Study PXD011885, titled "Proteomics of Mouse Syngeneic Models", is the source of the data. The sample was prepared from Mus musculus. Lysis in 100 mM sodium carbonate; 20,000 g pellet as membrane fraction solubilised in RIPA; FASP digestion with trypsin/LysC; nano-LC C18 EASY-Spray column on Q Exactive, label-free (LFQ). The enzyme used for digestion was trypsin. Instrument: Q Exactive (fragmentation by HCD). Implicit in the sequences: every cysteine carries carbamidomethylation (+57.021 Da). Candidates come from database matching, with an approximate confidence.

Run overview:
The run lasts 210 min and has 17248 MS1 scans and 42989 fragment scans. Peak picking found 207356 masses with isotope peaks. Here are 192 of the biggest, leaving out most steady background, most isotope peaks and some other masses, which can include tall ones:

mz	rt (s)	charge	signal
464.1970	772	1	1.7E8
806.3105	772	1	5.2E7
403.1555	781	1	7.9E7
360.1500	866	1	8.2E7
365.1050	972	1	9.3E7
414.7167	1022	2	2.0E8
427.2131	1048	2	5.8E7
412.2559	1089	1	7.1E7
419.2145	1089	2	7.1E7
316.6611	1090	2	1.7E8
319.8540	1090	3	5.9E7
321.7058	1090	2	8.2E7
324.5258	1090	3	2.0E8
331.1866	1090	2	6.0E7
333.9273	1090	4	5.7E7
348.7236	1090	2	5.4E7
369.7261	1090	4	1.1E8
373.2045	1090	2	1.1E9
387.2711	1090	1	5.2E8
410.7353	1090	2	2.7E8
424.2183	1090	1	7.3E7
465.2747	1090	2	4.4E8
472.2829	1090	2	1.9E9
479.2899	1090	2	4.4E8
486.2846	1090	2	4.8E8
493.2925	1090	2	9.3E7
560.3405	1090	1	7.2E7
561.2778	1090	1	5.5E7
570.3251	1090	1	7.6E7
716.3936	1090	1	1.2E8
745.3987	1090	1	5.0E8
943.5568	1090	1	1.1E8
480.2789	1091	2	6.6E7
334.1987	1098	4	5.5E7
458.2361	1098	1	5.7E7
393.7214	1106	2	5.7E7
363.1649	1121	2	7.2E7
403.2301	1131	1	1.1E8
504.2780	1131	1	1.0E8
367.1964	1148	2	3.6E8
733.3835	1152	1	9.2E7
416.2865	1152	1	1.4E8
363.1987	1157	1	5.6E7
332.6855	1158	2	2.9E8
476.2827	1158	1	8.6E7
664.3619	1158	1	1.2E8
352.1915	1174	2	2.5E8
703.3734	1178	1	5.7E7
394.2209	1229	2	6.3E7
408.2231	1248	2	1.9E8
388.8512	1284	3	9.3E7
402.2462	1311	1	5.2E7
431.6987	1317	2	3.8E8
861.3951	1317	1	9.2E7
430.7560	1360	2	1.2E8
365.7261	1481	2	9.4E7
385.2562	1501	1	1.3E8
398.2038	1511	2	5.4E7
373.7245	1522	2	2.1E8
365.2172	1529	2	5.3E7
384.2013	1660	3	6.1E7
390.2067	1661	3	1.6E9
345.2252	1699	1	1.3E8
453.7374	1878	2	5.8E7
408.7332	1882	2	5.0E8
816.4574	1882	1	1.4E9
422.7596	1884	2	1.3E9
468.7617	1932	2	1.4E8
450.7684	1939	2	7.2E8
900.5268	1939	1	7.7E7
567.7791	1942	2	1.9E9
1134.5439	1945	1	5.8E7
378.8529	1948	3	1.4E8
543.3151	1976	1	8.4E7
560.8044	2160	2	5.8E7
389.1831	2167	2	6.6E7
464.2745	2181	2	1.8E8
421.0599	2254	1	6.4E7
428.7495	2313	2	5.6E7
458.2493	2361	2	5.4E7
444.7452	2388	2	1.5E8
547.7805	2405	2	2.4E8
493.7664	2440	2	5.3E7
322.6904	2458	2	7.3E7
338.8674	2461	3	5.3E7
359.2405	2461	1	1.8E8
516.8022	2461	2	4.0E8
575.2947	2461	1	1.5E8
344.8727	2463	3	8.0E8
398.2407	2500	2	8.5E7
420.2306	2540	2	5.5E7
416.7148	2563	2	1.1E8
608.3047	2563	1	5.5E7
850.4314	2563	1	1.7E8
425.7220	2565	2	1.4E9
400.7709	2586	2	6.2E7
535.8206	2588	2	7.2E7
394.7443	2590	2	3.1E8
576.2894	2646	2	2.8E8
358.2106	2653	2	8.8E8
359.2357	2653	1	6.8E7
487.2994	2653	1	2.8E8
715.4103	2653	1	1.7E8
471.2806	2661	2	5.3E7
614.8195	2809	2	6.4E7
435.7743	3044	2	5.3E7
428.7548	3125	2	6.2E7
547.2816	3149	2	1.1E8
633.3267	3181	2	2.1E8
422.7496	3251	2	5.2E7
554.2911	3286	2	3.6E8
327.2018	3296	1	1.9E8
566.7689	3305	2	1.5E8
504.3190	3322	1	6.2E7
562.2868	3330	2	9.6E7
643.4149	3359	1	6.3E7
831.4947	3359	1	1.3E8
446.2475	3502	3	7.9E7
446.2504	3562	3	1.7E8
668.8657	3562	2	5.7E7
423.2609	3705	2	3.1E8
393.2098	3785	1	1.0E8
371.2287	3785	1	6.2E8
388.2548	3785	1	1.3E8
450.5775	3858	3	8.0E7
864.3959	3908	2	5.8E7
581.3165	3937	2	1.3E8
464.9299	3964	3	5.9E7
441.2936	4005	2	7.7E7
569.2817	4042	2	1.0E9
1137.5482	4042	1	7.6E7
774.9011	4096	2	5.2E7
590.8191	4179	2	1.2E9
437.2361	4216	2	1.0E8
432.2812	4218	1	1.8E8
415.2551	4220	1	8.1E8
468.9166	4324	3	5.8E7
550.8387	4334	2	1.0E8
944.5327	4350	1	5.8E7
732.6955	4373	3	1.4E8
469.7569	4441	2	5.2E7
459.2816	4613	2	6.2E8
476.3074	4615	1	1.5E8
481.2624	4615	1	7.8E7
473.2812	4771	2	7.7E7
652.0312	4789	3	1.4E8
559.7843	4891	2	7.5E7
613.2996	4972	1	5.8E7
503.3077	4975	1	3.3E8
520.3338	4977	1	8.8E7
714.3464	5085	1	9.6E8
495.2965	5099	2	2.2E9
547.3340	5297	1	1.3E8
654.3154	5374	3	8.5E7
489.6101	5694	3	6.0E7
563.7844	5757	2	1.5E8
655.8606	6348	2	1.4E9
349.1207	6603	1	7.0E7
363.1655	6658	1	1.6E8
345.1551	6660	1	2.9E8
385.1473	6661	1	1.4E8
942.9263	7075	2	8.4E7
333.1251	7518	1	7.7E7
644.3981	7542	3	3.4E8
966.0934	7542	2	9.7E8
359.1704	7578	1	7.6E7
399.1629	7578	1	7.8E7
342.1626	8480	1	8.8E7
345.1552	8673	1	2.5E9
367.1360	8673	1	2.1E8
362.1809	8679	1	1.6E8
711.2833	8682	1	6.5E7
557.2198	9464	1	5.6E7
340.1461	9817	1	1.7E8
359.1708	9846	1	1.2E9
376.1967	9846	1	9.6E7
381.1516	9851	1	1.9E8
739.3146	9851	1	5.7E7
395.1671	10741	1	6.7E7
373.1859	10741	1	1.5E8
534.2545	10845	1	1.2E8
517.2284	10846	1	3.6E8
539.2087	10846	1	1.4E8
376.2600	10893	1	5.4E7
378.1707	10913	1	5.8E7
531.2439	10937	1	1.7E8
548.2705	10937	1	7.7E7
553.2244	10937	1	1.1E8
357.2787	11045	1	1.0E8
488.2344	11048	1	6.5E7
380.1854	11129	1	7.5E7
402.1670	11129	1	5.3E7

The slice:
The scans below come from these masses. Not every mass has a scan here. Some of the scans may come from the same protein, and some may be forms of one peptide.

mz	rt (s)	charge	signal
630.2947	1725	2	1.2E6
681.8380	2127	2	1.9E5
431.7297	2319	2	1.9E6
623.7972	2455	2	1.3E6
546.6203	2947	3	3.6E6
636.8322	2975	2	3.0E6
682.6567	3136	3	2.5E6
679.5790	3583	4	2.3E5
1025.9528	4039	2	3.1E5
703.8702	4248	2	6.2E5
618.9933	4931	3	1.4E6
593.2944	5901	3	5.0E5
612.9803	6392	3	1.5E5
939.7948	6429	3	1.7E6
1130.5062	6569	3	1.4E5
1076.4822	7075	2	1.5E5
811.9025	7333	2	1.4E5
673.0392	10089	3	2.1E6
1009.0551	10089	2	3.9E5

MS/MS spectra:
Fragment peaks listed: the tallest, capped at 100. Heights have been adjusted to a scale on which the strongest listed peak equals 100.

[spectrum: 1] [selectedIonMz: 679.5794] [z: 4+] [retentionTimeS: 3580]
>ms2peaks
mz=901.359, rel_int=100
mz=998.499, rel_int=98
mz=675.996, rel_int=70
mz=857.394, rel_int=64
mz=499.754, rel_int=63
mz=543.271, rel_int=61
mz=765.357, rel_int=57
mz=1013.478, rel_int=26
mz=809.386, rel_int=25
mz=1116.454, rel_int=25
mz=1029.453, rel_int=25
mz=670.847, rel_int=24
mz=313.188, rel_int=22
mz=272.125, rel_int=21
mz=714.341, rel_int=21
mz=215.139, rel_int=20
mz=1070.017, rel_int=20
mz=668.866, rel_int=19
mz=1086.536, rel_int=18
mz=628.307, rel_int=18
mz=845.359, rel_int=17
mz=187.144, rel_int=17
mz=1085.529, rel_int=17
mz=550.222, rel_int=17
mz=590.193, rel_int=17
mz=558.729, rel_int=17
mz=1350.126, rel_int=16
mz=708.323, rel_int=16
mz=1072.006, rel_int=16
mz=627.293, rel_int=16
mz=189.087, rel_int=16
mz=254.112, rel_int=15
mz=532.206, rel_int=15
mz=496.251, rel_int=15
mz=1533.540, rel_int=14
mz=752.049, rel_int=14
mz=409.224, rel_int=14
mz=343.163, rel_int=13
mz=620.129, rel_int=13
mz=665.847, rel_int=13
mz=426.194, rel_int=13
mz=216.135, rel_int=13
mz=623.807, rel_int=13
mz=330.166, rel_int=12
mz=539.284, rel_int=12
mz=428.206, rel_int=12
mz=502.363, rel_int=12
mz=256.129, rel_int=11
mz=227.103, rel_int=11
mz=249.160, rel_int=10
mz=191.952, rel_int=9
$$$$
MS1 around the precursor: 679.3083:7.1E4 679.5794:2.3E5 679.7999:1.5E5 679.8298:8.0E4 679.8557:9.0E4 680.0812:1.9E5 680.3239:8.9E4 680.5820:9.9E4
Interpreted peaks:
  998.499 y9
  499.754 y9 2+
  1085.529 y10
  543.271 y10 2+
  765.357 y14 2+
  857.394 y16 2+
  1013.478 y19 2+
  675.996 y19 3+
  714.341 y20 3+
  809.386 y23 3+
  189.087 b2
  708.323 y13-NH3 2+
  272.125 b3-H2O
  343.163 b4-H2O
  187.144 int(TI-CO)
  215.139 int(TI)
  216.135 int(SK)
  227.103 int(PE)
  313.188 int(PSK)
  532.206 int(PESMS)
  1086.536 y10 iso1
Candidates:
1. TSTATIDPSKPSPESMSPNSSHTLSR, 0.90
From: Ribosomal RNA-processing protein 8 (Rrp8, Q9DB85)
Probably co-isolated: ELSQGGCMSSFR (2+), giving b3 330.166, y4 496.251, y5 627.293, y8 901.359, y10 1116.454

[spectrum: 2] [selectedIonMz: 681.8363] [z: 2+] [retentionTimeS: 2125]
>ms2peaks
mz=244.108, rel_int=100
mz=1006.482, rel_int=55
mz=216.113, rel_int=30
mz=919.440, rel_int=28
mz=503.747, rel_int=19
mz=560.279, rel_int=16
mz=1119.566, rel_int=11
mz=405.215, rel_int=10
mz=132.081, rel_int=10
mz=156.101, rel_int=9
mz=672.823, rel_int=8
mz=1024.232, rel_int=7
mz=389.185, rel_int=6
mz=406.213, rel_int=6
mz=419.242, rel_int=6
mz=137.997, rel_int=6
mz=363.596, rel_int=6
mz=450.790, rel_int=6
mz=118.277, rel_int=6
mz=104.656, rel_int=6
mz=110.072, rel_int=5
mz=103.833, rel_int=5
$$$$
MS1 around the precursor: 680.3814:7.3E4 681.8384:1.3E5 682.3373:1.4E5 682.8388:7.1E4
Interpreted peaks:
  919.440 y8
  1006.482 y9
  503.747 y9 2+
  1119.566 y10
  560.279 y10 2+
  244.108 b2
  216.113 a2
  672.823 precursor-H2O 2+
Candidates:
1. GWISGSEENKQK, 0.90
From: Myoferlin (Myof, Q69ZN7)

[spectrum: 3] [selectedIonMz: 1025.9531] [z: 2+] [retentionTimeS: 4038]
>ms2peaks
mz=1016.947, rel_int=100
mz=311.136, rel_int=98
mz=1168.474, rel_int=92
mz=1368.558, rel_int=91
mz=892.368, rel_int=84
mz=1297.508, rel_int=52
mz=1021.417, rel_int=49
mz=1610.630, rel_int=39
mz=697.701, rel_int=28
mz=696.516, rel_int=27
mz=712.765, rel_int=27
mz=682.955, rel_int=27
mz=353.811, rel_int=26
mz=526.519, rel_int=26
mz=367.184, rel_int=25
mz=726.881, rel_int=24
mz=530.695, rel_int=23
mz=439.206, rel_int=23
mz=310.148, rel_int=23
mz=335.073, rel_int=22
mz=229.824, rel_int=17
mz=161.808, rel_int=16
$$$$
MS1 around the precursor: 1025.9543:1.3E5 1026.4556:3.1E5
Interpreted peaks:
  892.368 y7
  1021.417 y8
  1168.474 y9
  1297.508 y10
  1368.558 y11
  1610.630 y13
  310.148 b3-H2O
  311.136 b3-NH3
  1016.947 precursor-H2O 2+
Candidates:
1. QAQLNQAEFEDQEDETR, 0.90
From: MKIAA0187 protein (Bms1, Q6ZQH0)

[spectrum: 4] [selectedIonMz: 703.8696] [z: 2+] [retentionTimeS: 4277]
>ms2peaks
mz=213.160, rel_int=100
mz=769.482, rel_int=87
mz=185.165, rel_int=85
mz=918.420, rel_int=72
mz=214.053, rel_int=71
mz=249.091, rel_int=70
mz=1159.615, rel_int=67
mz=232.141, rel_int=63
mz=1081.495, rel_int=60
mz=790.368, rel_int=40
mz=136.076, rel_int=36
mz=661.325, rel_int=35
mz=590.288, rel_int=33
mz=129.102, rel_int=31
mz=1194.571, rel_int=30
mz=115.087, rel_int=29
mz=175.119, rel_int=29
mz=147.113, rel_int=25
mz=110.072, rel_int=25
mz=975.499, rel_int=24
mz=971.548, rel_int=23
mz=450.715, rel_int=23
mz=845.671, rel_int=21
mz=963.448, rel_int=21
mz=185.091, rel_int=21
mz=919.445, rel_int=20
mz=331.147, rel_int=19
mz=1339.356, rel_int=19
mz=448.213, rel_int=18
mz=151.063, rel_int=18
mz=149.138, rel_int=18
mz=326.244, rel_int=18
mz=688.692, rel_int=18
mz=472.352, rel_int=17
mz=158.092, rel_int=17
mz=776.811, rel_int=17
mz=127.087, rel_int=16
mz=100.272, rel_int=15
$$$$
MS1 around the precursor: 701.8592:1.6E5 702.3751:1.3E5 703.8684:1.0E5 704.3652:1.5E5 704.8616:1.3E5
Interpreted peaks:
  175.119 y1
  232.141 y2
  448.213 y4
  590.288 y6
  661.325 y7
  790.368 y8
  918.420 y9
  1081.495 y10
  1194.571 y11
  213.160 b2
  326.244 b3
  158.092 y1-NH3
  450.715 y9-H2O 2+
  185.165 a2
  136.076 imm. Y
Candidates:
1. LVLYQEAAATN(+0.98)GR, 0.99
From: Nucleoporin NDC1 (Ndc1, Q8VCB1)

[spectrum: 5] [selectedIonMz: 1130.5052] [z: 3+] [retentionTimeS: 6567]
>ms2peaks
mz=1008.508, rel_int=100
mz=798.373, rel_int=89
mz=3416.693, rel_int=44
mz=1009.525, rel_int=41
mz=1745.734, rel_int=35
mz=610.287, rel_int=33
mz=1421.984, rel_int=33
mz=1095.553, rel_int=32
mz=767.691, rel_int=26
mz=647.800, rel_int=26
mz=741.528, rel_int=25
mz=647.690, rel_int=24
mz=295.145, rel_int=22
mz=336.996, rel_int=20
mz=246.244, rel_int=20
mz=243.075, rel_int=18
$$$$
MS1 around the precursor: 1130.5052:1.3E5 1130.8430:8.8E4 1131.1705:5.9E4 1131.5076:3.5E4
Interpreted peaks:
  610.287 y5
  798.373 y7
  1008.508 y9
  1095.553 y10
  1745.734 y16
Candidates:
1. DGPSTASSGLGAEEPLSSMTDDTSSPLSTGYNTR as its M+1 isotope, 0.60
2. other, 0.40
From: Piezo-type mechanosensitive ion channel component 1 (Piezo1, E2JF22), if the peptide is right

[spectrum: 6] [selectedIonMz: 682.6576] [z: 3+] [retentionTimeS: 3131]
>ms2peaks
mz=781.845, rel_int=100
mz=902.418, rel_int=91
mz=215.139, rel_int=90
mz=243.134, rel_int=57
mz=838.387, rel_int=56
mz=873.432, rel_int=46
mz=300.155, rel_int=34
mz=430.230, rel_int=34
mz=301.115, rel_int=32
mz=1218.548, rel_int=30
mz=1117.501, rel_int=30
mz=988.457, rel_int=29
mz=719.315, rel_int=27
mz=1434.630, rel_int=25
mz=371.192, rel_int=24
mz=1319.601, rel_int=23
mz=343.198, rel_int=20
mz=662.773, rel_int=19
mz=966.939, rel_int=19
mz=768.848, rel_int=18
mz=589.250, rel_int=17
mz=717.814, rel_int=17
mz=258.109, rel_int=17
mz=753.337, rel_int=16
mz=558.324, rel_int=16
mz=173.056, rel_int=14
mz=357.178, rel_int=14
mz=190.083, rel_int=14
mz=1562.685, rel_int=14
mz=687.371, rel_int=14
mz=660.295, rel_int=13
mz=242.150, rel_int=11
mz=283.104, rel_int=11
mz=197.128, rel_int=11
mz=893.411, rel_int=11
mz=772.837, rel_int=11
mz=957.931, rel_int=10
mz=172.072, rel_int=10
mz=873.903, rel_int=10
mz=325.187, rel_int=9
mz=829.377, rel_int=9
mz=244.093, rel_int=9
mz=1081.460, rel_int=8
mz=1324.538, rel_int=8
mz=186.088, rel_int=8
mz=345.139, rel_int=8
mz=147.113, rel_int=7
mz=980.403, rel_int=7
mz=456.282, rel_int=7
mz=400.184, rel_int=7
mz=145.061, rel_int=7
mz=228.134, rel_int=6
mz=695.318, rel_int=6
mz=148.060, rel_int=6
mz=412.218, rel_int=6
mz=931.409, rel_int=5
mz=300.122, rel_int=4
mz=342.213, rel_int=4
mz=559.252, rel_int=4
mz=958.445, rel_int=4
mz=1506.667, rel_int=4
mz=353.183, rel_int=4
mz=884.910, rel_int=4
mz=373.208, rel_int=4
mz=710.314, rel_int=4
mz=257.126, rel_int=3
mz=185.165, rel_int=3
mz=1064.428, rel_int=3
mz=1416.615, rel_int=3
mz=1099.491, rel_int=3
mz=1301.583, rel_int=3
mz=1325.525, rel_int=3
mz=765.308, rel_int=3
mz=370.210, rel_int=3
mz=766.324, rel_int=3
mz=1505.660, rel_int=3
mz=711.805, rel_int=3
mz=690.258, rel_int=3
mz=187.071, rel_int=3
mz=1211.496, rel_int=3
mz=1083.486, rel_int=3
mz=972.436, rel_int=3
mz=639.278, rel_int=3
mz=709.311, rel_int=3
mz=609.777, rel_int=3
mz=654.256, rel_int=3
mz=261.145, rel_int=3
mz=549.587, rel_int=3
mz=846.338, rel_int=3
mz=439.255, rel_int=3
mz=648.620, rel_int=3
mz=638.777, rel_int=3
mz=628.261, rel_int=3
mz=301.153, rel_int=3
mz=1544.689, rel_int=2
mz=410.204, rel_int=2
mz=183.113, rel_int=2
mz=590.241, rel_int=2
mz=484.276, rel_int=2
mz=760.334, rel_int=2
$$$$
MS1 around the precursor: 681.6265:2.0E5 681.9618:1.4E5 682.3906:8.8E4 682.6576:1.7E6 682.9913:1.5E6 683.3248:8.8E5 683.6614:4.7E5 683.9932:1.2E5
Interpreted peaks:
  147.113 y1
  373.208 y3
  430.230 y4
  558.324 y5
  687.371 y6
  873.432 y8
  988.457 y9
  1117.501 y10
  559.252 y10 2+
  1218.548 y11
  609.777 y11 2+
  1319.601 y12
  660.295 y12 2+
  1434.630 y13
  717.814 y13 2+
  1505.660 y14
  753.337 y14 2+
  1562.685 y15
  781.845 y15 2+
  838.387 y16 2+
  873.903 y17 2+
  902.418 y18 2+
  966.939 y19 2+
  243.134 b2
  300.155 b3
  371.192 b4
  484.276 b5
  412.218 y4-H2O
  1099.491 y10-H2O
  1301.583 y12-H2O
  1416.615 y13-H2O
  772.837 y15-H2O 2+
  829.377 y16-H2O 2+
  893.411 y18-H2O 2+
  957.931 y19-H2O 2+
  353.183 b4-H2O
  215.139 a2
  343.198 a4
  456.282 a5
  145.061 int(DG-CO)
  173.056 int(DG)
  187.071 int(EG)
  242.150 int(GAL)
  244.093 int(GAD)
  258.109 int(EGA)
  345.139 int(GADT)
  357.178 int(LGAD)
  1506.667 y14 iso1
Candidates:
1. LEGALGADTTEDGEEKGPEK, 0.99
From: Myoferlin (Myof, Q69ZN7)

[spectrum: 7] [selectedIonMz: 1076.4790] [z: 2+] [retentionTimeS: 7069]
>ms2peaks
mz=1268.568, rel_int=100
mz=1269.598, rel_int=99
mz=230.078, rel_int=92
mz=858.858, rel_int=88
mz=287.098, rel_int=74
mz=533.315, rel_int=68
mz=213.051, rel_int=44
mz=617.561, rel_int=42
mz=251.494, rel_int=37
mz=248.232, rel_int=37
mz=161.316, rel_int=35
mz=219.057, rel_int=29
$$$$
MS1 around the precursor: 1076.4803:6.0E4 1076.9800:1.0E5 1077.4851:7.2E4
Interpreted peaks:
  533.315 y4
  1268.568 y10
  230.078 b2
  287.098 b3
  213.051 b2-NH3
Candidates:
1. NDGFSSYLDEDVNYCILK, 0.60
2. other, 0.40
From: Protein GPR107 (Gpr107, Q8BUV8), if the peptide is right

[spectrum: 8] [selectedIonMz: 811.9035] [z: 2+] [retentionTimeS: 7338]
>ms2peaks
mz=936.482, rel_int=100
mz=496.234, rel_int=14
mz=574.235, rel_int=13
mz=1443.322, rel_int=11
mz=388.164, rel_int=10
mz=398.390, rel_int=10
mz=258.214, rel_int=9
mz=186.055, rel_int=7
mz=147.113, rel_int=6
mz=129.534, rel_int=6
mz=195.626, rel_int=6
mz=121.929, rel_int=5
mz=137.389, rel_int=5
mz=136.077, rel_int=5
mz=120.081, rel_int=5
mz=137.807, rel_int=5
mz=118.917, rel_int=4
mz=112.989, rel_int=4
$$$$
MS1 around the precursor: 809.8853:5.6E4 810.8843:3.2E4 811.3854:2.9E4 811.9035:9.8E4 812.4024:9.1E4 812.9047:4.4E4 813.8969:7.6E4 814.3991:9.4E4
Interpreted peaks:
  147.113 y1
  496.234 y4
  936.482 y8
  574.235 b5
  388.164 int(CNL)
  120.081 imm. F
Candidates:
1. ADCNLLPMVIFSDK, 0.90
From: Piezo-type mechanosensitive ion channel component 1 (Piezo1, E2JF22)

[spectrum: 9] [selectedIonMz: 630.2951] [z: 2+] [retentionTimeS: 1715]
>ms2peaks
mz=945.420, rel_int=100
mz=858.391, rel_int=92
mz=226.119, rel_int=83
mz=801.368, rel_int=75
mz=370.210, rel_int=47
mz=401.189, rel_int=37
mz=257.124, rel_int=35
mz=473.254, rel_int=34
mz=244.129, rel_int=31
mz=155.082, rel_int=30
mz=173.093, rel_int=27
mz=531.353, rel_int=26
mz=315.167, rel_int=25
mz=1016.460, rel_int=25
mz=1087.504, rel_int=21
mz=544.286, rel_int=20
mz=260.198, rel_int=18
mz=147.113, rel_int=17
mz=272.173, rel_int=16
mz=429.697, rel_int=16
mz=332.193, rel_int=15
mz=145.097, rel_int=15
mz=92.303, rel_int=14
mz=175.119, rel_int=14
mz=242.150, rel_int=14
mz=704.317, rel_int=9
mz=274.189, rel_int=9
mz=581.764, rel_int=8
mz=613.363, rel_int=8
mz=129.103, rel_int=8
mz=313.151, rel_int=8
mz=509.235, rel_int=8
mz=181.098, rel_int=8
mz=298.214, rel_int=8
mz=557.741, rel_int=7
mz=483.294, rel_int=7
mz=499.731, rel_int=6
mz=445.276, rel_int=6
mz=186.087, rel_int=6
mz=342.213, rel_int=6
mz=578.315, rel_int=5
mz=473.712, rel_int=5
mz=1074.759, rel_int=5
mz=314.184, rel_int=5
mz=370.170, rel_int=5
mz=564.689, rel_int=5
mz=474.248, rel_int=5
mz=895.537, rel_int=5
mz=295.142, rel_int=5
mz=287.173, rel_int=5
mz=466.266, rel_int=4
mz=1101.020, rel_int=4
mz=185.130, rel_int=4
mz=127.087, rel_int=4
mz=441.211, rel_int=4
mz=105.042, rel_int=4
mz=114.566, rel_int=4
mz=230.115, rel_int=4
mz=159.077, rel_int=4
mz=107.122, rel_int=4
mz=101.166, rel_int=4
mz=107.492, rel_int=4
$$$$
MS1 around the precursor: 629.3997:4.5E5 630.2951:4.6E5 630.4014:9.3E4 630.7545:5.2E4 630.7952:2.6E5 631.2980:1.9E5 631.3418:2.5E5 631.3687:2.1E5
Interpreted peaks:
  175.119 y1
  272.173 y2
  544.286 y6
  704.317 y7
  801.368 y8
  401.189 y8 2+
  858.391 y9
  429.697 y9 2+
  945.420 y10
  1016.460 y11
  1087.504 y12
  173.093 b2
  244.129 b3
  315.167 b4
  499.731 y11-H2O 2+
  155.082 b2-H2O
  226.119 b3-H2O
  441.211 b6-H2O
  145.097 a2
  287.173 a4
  159.077 int(AS)
  186.087 int(AGG)
  230.115 int(AAS)
  313.151 int(ASGP)
Candidates:
1. ATAASGPCAGGSPR, 0.99
From: Nucleoporin NDC1 (Ndc1, Q8VCB1)

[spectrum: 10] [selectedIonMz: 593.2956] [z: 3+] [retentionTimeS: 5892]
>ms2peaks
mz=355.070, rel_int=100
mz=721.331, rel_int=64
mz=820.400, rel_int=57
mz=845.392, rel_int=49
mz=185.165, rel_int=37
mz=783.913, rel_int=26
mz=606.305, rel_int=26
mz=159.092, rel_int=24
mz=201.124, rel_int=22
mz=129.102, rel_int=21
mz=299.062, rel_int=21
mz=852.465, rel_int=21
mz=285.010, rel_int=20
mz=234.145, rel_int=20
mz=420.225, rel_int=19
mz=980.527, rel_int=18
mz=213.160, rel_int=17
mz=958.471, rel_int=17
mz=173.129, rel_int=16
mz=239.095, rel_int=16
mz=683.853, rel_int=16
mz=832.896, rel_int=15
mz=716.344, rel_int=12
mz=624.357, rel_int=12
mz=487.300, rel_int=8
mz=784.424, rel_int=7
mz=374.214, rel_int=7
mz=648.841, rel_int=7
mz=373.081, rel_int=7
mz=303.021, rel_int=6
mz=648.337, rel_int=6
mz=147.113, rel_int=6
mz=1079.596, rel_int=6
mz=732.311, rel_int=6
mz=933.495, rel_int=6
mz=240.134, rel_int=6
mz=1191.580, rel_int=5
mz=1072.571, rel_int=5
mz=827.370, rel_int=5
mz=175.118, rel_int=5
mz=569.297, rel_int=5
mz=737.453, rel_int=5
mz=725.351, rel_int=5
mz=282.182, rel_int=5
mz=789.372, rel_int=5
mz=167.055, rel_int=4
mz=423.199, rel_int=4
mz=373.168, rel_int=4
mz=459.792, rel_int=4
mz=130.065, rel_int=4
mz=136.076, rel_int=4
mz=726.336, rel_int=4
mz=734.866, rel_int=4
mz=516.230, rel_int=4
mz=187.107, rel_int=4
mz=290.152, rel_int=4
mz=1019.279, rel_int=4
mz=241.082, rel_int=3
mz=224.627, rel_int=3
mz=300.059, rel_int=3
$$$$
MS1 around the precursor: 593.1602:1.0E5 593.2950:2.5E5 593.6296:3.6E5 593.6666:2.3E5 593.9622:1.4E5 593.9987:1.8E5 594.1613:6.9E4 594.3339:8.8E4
Interpreted peaks:
  147.113 y1
  234.145 y2
  420.225 y3
  606.305 y4
  721.331 y5
  820.400 y6
  1191.580 y9
  789.372 y12 2+
  832.896 y13 2+
  201.124 b2
  716.344 b6
  845.392 b7
  423.199 b7 2+
  958.471 b8
  129.102 y1-H2O
  569.297 b5-H2O
  173.129 a2
  373.168 int(WW)
  516.230 int(EKEE)
  159.092 imm. W
Candidates:
1. LSEKEEEIVDWWSK, 0.99
From: Myoferlin (Myof, Q69ZN7)
Probably co-isolated: LVSLASEVQDLHLAQR (3+), giving y1 175.118, b2 213.160, y3 374.214, y4 487.300, y5 624.357, y7 852.465, y8 980.527, y9 1079.596

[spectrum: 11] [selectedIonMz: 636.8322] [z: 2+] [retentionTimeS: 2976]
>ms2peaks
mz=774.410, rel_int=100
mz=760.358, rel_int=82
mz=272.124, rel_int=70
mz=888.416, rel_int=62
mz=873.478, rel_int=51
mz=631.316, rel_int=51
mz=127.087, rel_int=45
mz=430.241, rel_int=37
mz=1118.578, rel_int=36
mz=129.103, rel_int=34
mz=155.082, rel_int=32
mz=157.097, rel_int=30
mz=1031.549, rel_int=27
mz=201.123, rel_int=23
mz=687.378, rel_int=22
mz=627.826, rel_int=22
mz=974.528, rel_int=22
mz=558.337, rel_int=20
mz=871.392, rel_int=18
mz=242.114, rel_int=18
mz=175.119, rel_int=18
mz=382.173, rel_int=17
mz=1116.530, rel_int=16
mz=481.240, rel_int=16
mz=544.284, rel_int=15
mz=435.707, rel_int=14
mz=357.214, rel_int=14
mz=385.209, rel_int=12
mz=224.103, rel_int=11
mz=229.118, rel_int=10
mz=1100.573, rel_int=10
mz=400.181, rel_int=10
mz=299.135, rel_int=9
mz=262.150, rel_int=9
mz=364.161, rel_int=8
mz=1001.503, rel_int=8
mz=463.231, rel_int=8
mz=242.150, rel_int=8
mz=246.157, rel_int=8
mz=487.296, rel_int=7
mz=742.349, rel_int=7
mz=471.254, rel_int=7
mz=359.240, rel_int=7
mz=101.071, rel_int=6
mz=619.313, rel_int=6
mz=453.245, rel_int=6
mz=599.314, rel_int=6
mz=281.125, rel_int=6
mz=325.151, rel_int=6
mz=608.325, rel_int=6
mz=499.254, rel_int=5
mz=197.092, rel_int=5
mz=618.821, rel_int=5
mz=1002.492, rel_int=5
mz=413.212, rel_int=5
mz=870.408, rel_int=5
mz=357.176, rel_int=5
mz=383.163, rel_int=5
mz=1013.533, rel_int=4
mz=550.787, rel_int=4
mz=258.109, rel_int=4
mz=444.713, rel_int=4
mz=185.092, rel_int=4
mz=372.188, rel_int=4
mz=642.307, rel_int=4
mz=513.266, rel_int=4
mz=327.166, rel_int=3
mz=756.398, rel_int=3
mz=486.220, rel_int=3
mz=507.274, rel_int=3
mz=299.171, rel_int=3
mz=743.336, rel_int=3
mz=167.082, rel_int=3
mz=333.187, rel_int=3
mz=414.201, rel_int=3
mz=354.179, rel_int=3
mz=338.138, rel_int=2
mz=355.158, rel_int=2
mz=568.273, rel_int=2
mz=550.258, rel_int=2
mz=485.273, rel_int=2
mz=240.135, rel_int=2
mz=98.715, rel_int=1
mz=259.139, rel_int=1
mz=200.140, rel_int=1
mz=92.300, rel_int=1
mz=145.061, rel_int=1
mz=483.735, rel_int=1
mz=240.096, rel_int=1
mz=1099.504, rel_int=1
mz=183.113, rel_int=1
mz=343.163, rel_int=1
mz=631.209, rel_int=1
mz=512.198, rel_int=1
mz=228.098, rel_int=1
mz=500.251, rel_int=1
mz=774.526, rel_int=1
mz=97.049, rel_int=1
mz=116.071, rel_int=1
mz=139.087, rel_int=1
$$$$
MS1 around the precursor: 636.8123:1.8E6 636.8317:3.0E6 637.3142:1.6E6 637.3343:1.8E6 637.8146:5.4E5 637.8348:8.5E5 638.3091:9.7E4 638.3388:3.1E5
Interpreted peaks:
  175.119 y1
  246.157 y2
  359.240 y3
  487.296 y4
  558.337 y5
  687.378 y6
  774.410 y7
  873.478 y8
  974.528 y9
  1031.549 y10
  1118.578 y11
  608.325 y12 2+
  155.082 b2
  242.114 b3
  299.135 b4
  400.181 b5
  499.254 b6
  756.398 y7-H2O
  1013.533 y10-H2O
  507.274 y10-H2O 2+
  1100.573 y11-H2O
  550.787 y11-H2O 2+
  599.314 y12-H2O 2+
  224.103 b3-H2O
  281.125 b4-H2O
  382.173 b5-H2O
  481.240 b6-H2O
  568.273 b7-H2O
  127.087 a2
  372.188 a5
  471.254 a6
  627.826 precursor-H2O 2+
  145.061 int(SG)
  167.082 int(PS-H2O)
  183.113 int(TV-H2O)
  185.092 int(PS)
  201.123 int(TV)
  242.150 int(QL)
  343.163 int(PSGT)
  101.071 imm. Q
Candidates:
1. GPSGTVSEAQLAR, 0.99
From: Myoferlin (Myof, Q69ZN7)
Probably co-isolated: GVDLQESNPASR (2+), giving b2 157.097, y2 262.150, b3 272.124, y3 333.187, b4 385.209, y4 430.241, b5 513.266, y5 544.284, y6 631.316, b6 642.307, y7 760.358, y8 888.416, y9 1001.503, y10 1116.530

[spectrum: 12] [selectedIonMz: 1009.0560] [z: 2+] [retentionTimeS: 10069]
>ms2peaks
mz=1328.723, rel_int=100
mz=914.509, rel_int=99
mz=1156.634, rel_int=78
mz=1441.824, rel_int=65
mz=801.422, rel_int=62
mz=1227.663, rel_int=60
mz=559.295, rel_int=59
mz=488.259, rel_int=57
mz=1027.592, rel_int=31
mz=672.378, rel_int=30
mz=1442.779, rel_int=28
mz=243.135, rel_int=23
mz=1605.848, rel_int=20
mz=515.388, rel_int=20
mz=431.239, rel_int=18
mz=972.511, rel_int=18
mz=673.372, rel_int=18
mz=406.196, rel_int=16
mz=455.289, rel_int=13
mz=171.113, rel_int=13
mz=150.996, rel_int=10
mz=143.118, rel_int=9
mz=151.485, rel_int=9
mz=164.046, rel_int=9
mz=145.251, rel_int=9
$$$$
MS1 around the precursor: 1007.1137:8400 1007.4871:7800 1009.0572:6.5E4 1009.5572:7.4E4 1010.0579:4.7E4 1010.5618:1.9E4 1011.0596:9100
Interpreted peaks:
  431.239 y4
  488.259 y5
  559.295 y6
  672.378 y7
  801.422 y8
  914.509 y9
  1027.592 y10
  1156.634 y11
  1227.663 y12
  1328.723 y13
  1441.824 y14
  171.113 b2
  972.511 b9-H2O
  143.118 a2
  243.135 int(LE)
  406.196 int(LEY)
Candidates:
1. AVLEYLTAEILELAGNAAR, 0.99
From: Histone H2A type 2-A (Hist2h2aa1, Q6GSS7) (or a close relative)

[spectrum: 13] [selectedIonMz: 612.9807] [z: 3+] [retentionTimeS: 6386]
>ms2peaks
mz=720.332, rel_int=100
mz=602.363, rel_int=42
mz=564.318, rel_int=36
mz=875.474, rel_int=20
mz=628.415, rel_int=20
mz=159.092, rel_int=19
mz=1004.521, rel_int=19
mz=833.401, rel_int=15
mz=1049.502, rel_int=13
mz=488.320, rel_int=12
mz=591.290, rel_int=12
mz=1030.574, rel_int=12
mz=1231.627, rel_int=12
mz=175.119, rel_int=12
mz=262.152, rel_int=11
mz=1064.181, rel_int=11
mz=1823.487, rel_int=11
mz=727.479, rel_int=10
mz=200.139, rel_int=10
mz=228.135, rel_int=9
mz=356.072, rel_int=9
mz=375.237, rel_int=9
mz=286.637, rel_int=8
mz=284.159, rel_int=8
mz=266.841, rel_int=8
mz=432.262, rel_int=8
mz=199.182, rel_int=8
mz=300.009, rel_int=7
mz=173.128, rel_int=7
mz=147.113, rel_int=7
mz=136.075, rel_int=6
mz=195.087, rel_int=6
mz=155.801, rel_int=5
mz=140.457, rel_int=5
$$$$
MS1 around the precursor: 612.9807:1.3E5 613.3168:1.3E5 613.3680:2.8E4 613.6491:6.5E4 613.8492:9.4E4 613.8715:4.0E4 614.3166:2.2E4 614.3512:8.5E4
Interpreted peaks:
  175.119 y1
  262.152 y2
  375.237 y3
  488.320 y4
  602.363 y5
  875.474 y7
  1004.521 y8
  591.290 b5
  720.332 b6
  200.139 int(NL-CO)
  228.135 int(NL)
  159.092 imm. W
Candidates:
1. RFSAEELESWNLLSR, 0.99
From: Glycerol-3-phosphate acyltransferase 4 (Gpat4, Q8K2C8)

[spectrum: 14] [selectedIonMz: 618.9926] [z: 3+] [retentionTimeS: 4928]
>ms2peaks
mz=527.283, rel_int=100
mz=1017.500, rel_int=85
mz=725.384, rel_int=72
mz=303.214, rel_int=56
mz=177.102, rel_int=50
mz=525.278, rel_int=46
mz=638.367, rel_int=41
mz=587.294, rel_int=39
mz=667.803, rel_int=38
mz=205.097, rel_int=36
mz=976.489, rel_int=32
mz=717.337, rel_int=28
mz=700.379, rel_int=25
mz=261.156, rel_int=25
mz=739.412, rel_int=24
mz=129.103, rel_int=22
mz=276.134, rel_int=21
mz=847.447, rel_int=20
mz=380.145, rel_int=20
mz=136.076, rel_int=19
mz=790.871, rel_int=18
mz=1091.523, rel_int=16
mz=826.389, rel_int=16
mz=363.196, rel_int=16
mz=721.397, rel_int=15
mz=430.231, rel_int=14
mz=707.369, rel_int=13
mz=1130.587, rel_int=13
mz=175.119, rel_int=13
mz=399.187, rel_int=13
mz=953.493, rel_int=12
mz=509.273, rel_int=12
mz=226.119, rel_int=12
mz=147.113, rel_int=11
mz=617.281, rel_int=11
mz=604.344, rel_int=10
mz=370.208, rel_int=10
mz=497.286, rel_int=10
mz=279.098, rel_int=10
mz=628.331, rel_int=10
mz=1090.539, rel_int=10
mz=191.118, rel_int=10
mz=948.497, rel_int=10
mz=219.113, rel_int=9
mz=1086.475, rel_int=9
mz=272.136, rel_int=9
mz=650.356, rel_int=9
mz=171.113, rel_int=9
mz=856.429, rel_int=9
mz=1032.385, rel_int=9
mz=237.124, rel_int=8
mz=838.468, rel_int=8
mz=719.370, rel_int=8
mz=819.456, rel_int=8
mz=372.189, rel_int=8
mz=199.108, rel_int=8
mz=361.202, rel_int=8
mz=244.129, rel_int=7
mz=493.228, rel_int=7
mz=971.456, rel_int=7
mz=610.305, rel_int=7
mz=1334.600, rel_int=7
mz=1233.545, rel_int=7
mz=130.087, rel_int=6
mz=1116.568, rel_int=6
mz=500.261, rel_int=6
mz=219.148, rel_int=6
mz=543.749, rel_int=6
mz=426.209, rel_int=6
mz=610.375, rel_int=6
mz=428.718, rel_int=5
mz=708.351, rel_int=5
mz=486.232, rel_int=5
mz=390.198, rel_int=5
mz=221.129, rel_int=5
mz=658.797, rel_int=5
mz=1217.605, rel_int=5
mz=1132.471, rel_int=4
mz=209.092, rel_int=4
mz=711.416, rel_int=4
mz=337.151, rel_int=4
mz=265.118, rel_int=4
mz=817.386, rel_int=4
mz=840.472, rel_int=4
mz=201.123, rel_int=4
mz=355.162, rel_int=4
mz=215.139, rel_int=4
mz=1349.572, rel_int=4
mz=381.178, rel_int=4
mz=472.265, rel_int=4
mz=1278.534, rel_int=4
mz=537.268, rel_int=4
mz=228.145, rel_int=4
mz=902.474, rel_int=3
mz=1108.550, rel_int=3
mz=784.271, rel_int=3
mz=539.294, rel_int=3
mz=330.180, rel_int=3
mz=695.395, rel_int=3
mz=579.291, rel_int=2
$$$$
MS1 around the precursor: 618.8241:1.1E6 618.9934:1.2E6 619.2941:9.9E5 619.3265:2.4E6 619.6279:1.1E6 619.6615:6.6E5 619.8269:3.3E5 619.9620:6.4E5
Interpreted peaks:
  147.113 y1
  430.231 y4
  527.283 y5
  628.331 y6
  725.384 y7
  363.196 y7 2+
  838.468 y8
  953.493 y9
  1116.568 y10
  1217.605 y11
  272.136 b2
  426.209 b4
  525.278 b5
  638.367 b6
  739.412 b7
  370.208 b7 2+
  902.474 b8
  1017.500 b9
  1130.587 b10
  129.103 y1-H2O
  130.087 y1-NH3
  509.273 y5-H2O
  707.369 y7-H2O
  708.351 y7-NH3
  205.097 b4-NH3 2+
  721.397 b7-H2O
  361.202 b7-H2O 2+
  497.286 a5
  711.416 a7
  171.113 int(PT-CO)
  199.108 int(PT)
  215.139 int(IT)
  237.124 int(TY-CO)
  265.118 int(TY)
  279.098 int(YD)
  380.145 int(TYD)
  381.178 int(PPGE)
  493.228 int(ITYD)
  136.076 imm. Y
Candidates:
1. RDPGVITYDLPTPPGEK, 0.99
From: Valine--tRNA ligase (Vars1, Q9Z1Q9)

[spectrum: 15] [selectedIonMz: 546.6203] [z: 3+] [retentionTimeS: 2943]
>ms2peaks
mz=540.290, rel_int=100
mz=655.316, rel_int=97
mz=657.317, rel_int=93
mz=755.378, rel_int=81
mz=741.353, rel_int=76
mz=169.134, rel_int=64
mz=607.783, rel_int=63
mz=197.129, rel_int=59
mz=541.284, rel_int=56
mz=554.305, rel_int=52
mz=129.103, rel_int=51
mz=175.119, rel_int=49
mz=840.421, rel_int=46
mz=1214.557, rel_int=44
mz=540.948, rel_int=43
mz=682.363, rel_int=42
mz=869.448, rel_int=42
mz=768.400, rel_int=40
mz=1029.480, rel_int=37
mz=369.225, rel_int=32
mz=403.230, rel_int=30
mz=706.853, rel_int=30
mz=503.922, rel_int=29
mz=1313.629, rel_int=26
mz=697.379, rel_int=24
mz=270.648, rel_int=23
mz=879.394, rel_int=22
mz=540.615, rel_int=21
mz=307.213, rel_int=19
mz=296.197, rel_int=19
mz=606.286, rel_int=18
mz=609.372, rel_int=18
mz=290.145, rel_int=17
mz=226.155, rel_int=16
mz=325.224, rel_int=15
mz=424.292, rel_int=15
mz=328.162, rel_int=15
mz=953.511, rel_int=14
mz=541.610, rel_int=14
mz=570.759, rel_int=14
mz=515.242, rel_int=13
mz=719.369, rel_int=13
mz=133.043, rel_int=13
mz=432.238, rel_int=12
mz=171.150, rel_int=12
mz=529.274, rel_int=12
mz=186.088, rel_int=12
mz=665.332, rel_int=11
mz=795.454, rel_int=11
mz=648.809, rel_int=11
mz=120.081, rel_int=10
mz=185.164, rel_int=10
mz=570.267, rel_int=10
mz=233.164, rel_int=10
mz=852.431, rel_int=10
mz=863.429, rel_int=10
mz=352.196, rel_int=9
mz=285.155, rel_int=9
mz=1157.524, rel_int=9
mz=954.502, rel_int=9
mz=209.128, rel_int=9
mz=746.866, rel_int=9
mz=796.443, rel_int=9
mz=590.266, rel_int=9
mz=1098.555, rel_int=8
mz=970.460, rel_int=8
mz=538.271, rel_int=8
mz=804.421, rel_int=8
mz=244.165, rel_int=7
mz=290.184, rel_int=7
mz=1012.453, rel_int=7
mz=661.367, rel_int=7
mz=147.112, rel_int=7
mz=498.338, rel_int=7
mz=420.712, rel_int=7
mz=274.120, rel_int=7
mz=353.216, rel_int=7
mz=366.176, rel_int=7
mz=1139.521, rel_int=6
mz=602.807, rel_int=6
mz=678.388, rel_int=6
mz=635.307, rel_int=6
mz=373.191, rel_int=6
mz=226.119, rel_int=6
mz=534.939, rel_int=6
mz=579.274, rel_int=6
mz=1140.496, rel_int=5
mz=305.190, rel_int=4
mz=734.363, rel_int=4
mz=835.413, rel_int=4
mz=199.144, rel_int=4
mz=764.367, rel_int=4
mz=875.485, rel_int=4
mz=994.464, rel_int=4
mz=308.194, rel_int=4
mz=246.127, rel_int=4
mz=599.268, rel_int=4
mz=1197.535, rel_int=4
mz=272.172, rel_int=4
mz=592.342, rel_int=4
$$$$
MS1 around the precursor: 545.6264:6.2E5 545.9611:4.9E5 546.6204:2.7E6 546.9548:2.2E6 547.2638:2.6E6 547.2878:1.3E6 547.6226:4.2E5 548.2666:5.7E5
Interpreted peaks:
  175.119 y1
  290.145 y2
  403.230 y3
  540.290 y4
  270.648 y4 2+
  655.316 y5
  328.162 y5 2+
  768.400 y6
  869.448 y7
  1029.480 y8
  515.242 y8 2+
  579.274 y9 2+
  1214.557 y10
  607.783 y10 2+
  1313.629 y11
  657.317 y11 2+
  706.853 y12 2+
  755.378 y13 2+
  503.922 y13 3+
  226.155 b2
  325.224 b3
  424.292 b4
  609.372 b6
  305.190 b6 2+
  1098.555 b10
  1012.453 y8-NH3
  1139.521 y9-H2O
  570.267 y9-H2O 2+
  570.759 y9-NH3 2+
  1197.535 y10-NH3
  599.268 y10-NH3 2+
  648.809 y11-NH3 2+
  746.866 y13-NH3 2+
  209.128 b2-NH3
  307.213 b3-H2O
  308.194 b3-NH3
  592.342 b6-NH3
  540.615 precursor-H2O 3+
  540.948 precursor-NH3 3+
  169.134 int(PV-CO)
  171.150 int(VV-CO)
  186.088 int(GQ)
  197.129 int(PV)
  199.144 int(VV)
  285.155 int(VGQ)
  296.197 int(PVV)
  353.216 int(PVVG)
  366.176 int(IDH)
  133.043 imm. C(cam)
  541.284 precursor-NH3 3+ iso1
Candidates:
1. KPVVGQCTIDHLDR, 0.99
From: Myoferlin (Myof, Q69ZN7)

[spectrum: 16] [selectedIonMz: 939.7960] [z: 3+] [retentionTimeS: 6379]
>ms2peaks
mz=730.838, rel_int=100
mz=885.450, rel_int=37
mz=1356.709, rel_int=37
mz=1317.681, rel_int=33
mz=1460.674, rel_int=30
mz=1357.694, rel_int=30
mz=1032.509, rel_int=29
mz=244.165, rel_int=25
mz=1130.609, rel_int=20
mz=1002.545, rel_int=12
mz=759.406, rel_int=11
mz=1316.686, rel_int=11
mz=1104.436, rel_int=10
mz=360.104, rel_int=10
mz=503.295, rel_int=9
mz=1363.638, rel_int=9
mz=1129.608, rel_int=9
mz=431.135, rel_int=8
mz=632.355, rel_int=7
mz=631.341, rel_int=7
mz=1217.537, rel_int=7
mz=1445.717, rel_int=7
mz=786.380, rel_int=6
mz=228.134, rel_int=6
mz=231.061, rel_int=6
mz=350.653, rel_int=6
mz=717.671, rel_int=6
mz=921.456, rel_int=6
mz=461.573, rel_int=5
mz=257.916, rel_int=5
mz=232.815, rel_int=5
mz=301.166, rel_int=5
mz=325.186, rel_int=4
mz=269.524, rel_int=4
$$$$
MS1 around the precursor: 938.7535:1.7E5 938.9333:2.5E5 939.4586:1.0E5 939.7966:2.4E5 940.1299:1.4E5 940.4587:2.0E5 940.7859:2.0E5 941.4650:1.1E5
Interpreted peaks:
  244.165 y2
  1363.638 y12
  1460.674 y13
  730.838 y13 2+
  786.380 b7
  885.450 b8
  1032.509 b9
  1356.709 b12
  228.134 int(VQ)
  325.186 int(PVQ)
Candidates:
1. IYATEAHVFPVQPPFAEASDECLPK as its M+1 isotope, 0.90
From: Nucleoporin NDC1 (Ndc1, Q8VCB1)

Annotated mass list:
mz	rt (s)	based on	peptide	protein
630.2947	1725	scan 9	ATAASGPCAGGSPR	Ndc1
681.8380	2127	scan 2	GWISGSEENKQK	Myof
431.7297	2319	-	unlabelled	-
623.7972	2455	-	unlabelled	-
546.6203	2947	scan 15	KPVVGQCTIDHLDR	Myof
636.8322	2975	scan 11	GPSGTVSEAQLAR	Myof
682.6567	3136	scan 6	LEGALGADTTEDGEEKGPEK	Myof
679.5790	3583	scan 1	TSTATIDPSKPSPESMSPNSSHTLSR	Rrp8
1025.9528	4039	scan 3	QAQLNQAEFEDQEDETR	Bms1
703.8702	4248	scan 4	LVLYQEAAATN(+0.98)GR	Ndc1
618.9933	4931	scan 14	RDPGVITYDLPTPPGEK	Vars1
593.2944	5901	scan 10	LSEKEEEIVDWWSK	Myof
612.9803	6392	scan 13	RFSAEELESWNLLSR	Gpat4
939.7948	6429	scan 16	IYATEAHVFPVQPPFAEASDECLPK as its M+1 isotope	Ndc1
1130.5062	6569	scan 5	DGPSTASSGLGAEEPLSSMTDDTSSPLSTGYNTR as its M+1 isotope (uncertain)	Piezo1, if the peptide is right
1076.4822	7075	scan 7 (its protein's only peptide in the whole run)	NDGFSSYLDEDVNYCILK (uncertain)	Gpr107, if the peptide is right (rests on one peptide)
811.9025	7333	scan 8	ADCNLLPMVIFSDK	Piezo1
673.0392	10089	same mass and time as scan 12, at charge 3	AVLEYLTAEILELAGNAAR	Hist2h2aa1 (or a close relative)
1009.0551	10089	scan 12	AVLEYLTAEILELAGNAAR	Hist2h2aa1 (or a close relative)

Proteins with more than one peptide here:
- Scans 2, 6, 10, 11 and 15: 5 peptides of Myoferlin (Myof, Q69ZN7). These scans cover residues 168-180, 1081-1100, 1373-1386, 1430-1443 and 1806-1817 of its 2048 residues.
- Scans 4, 9 and 16: 3 peptides of Nucleoporin NDC1 (Ndc1, Q8VCB1). These scans cover residues 2-15, 294-318 and 381-393 of its 673 residues.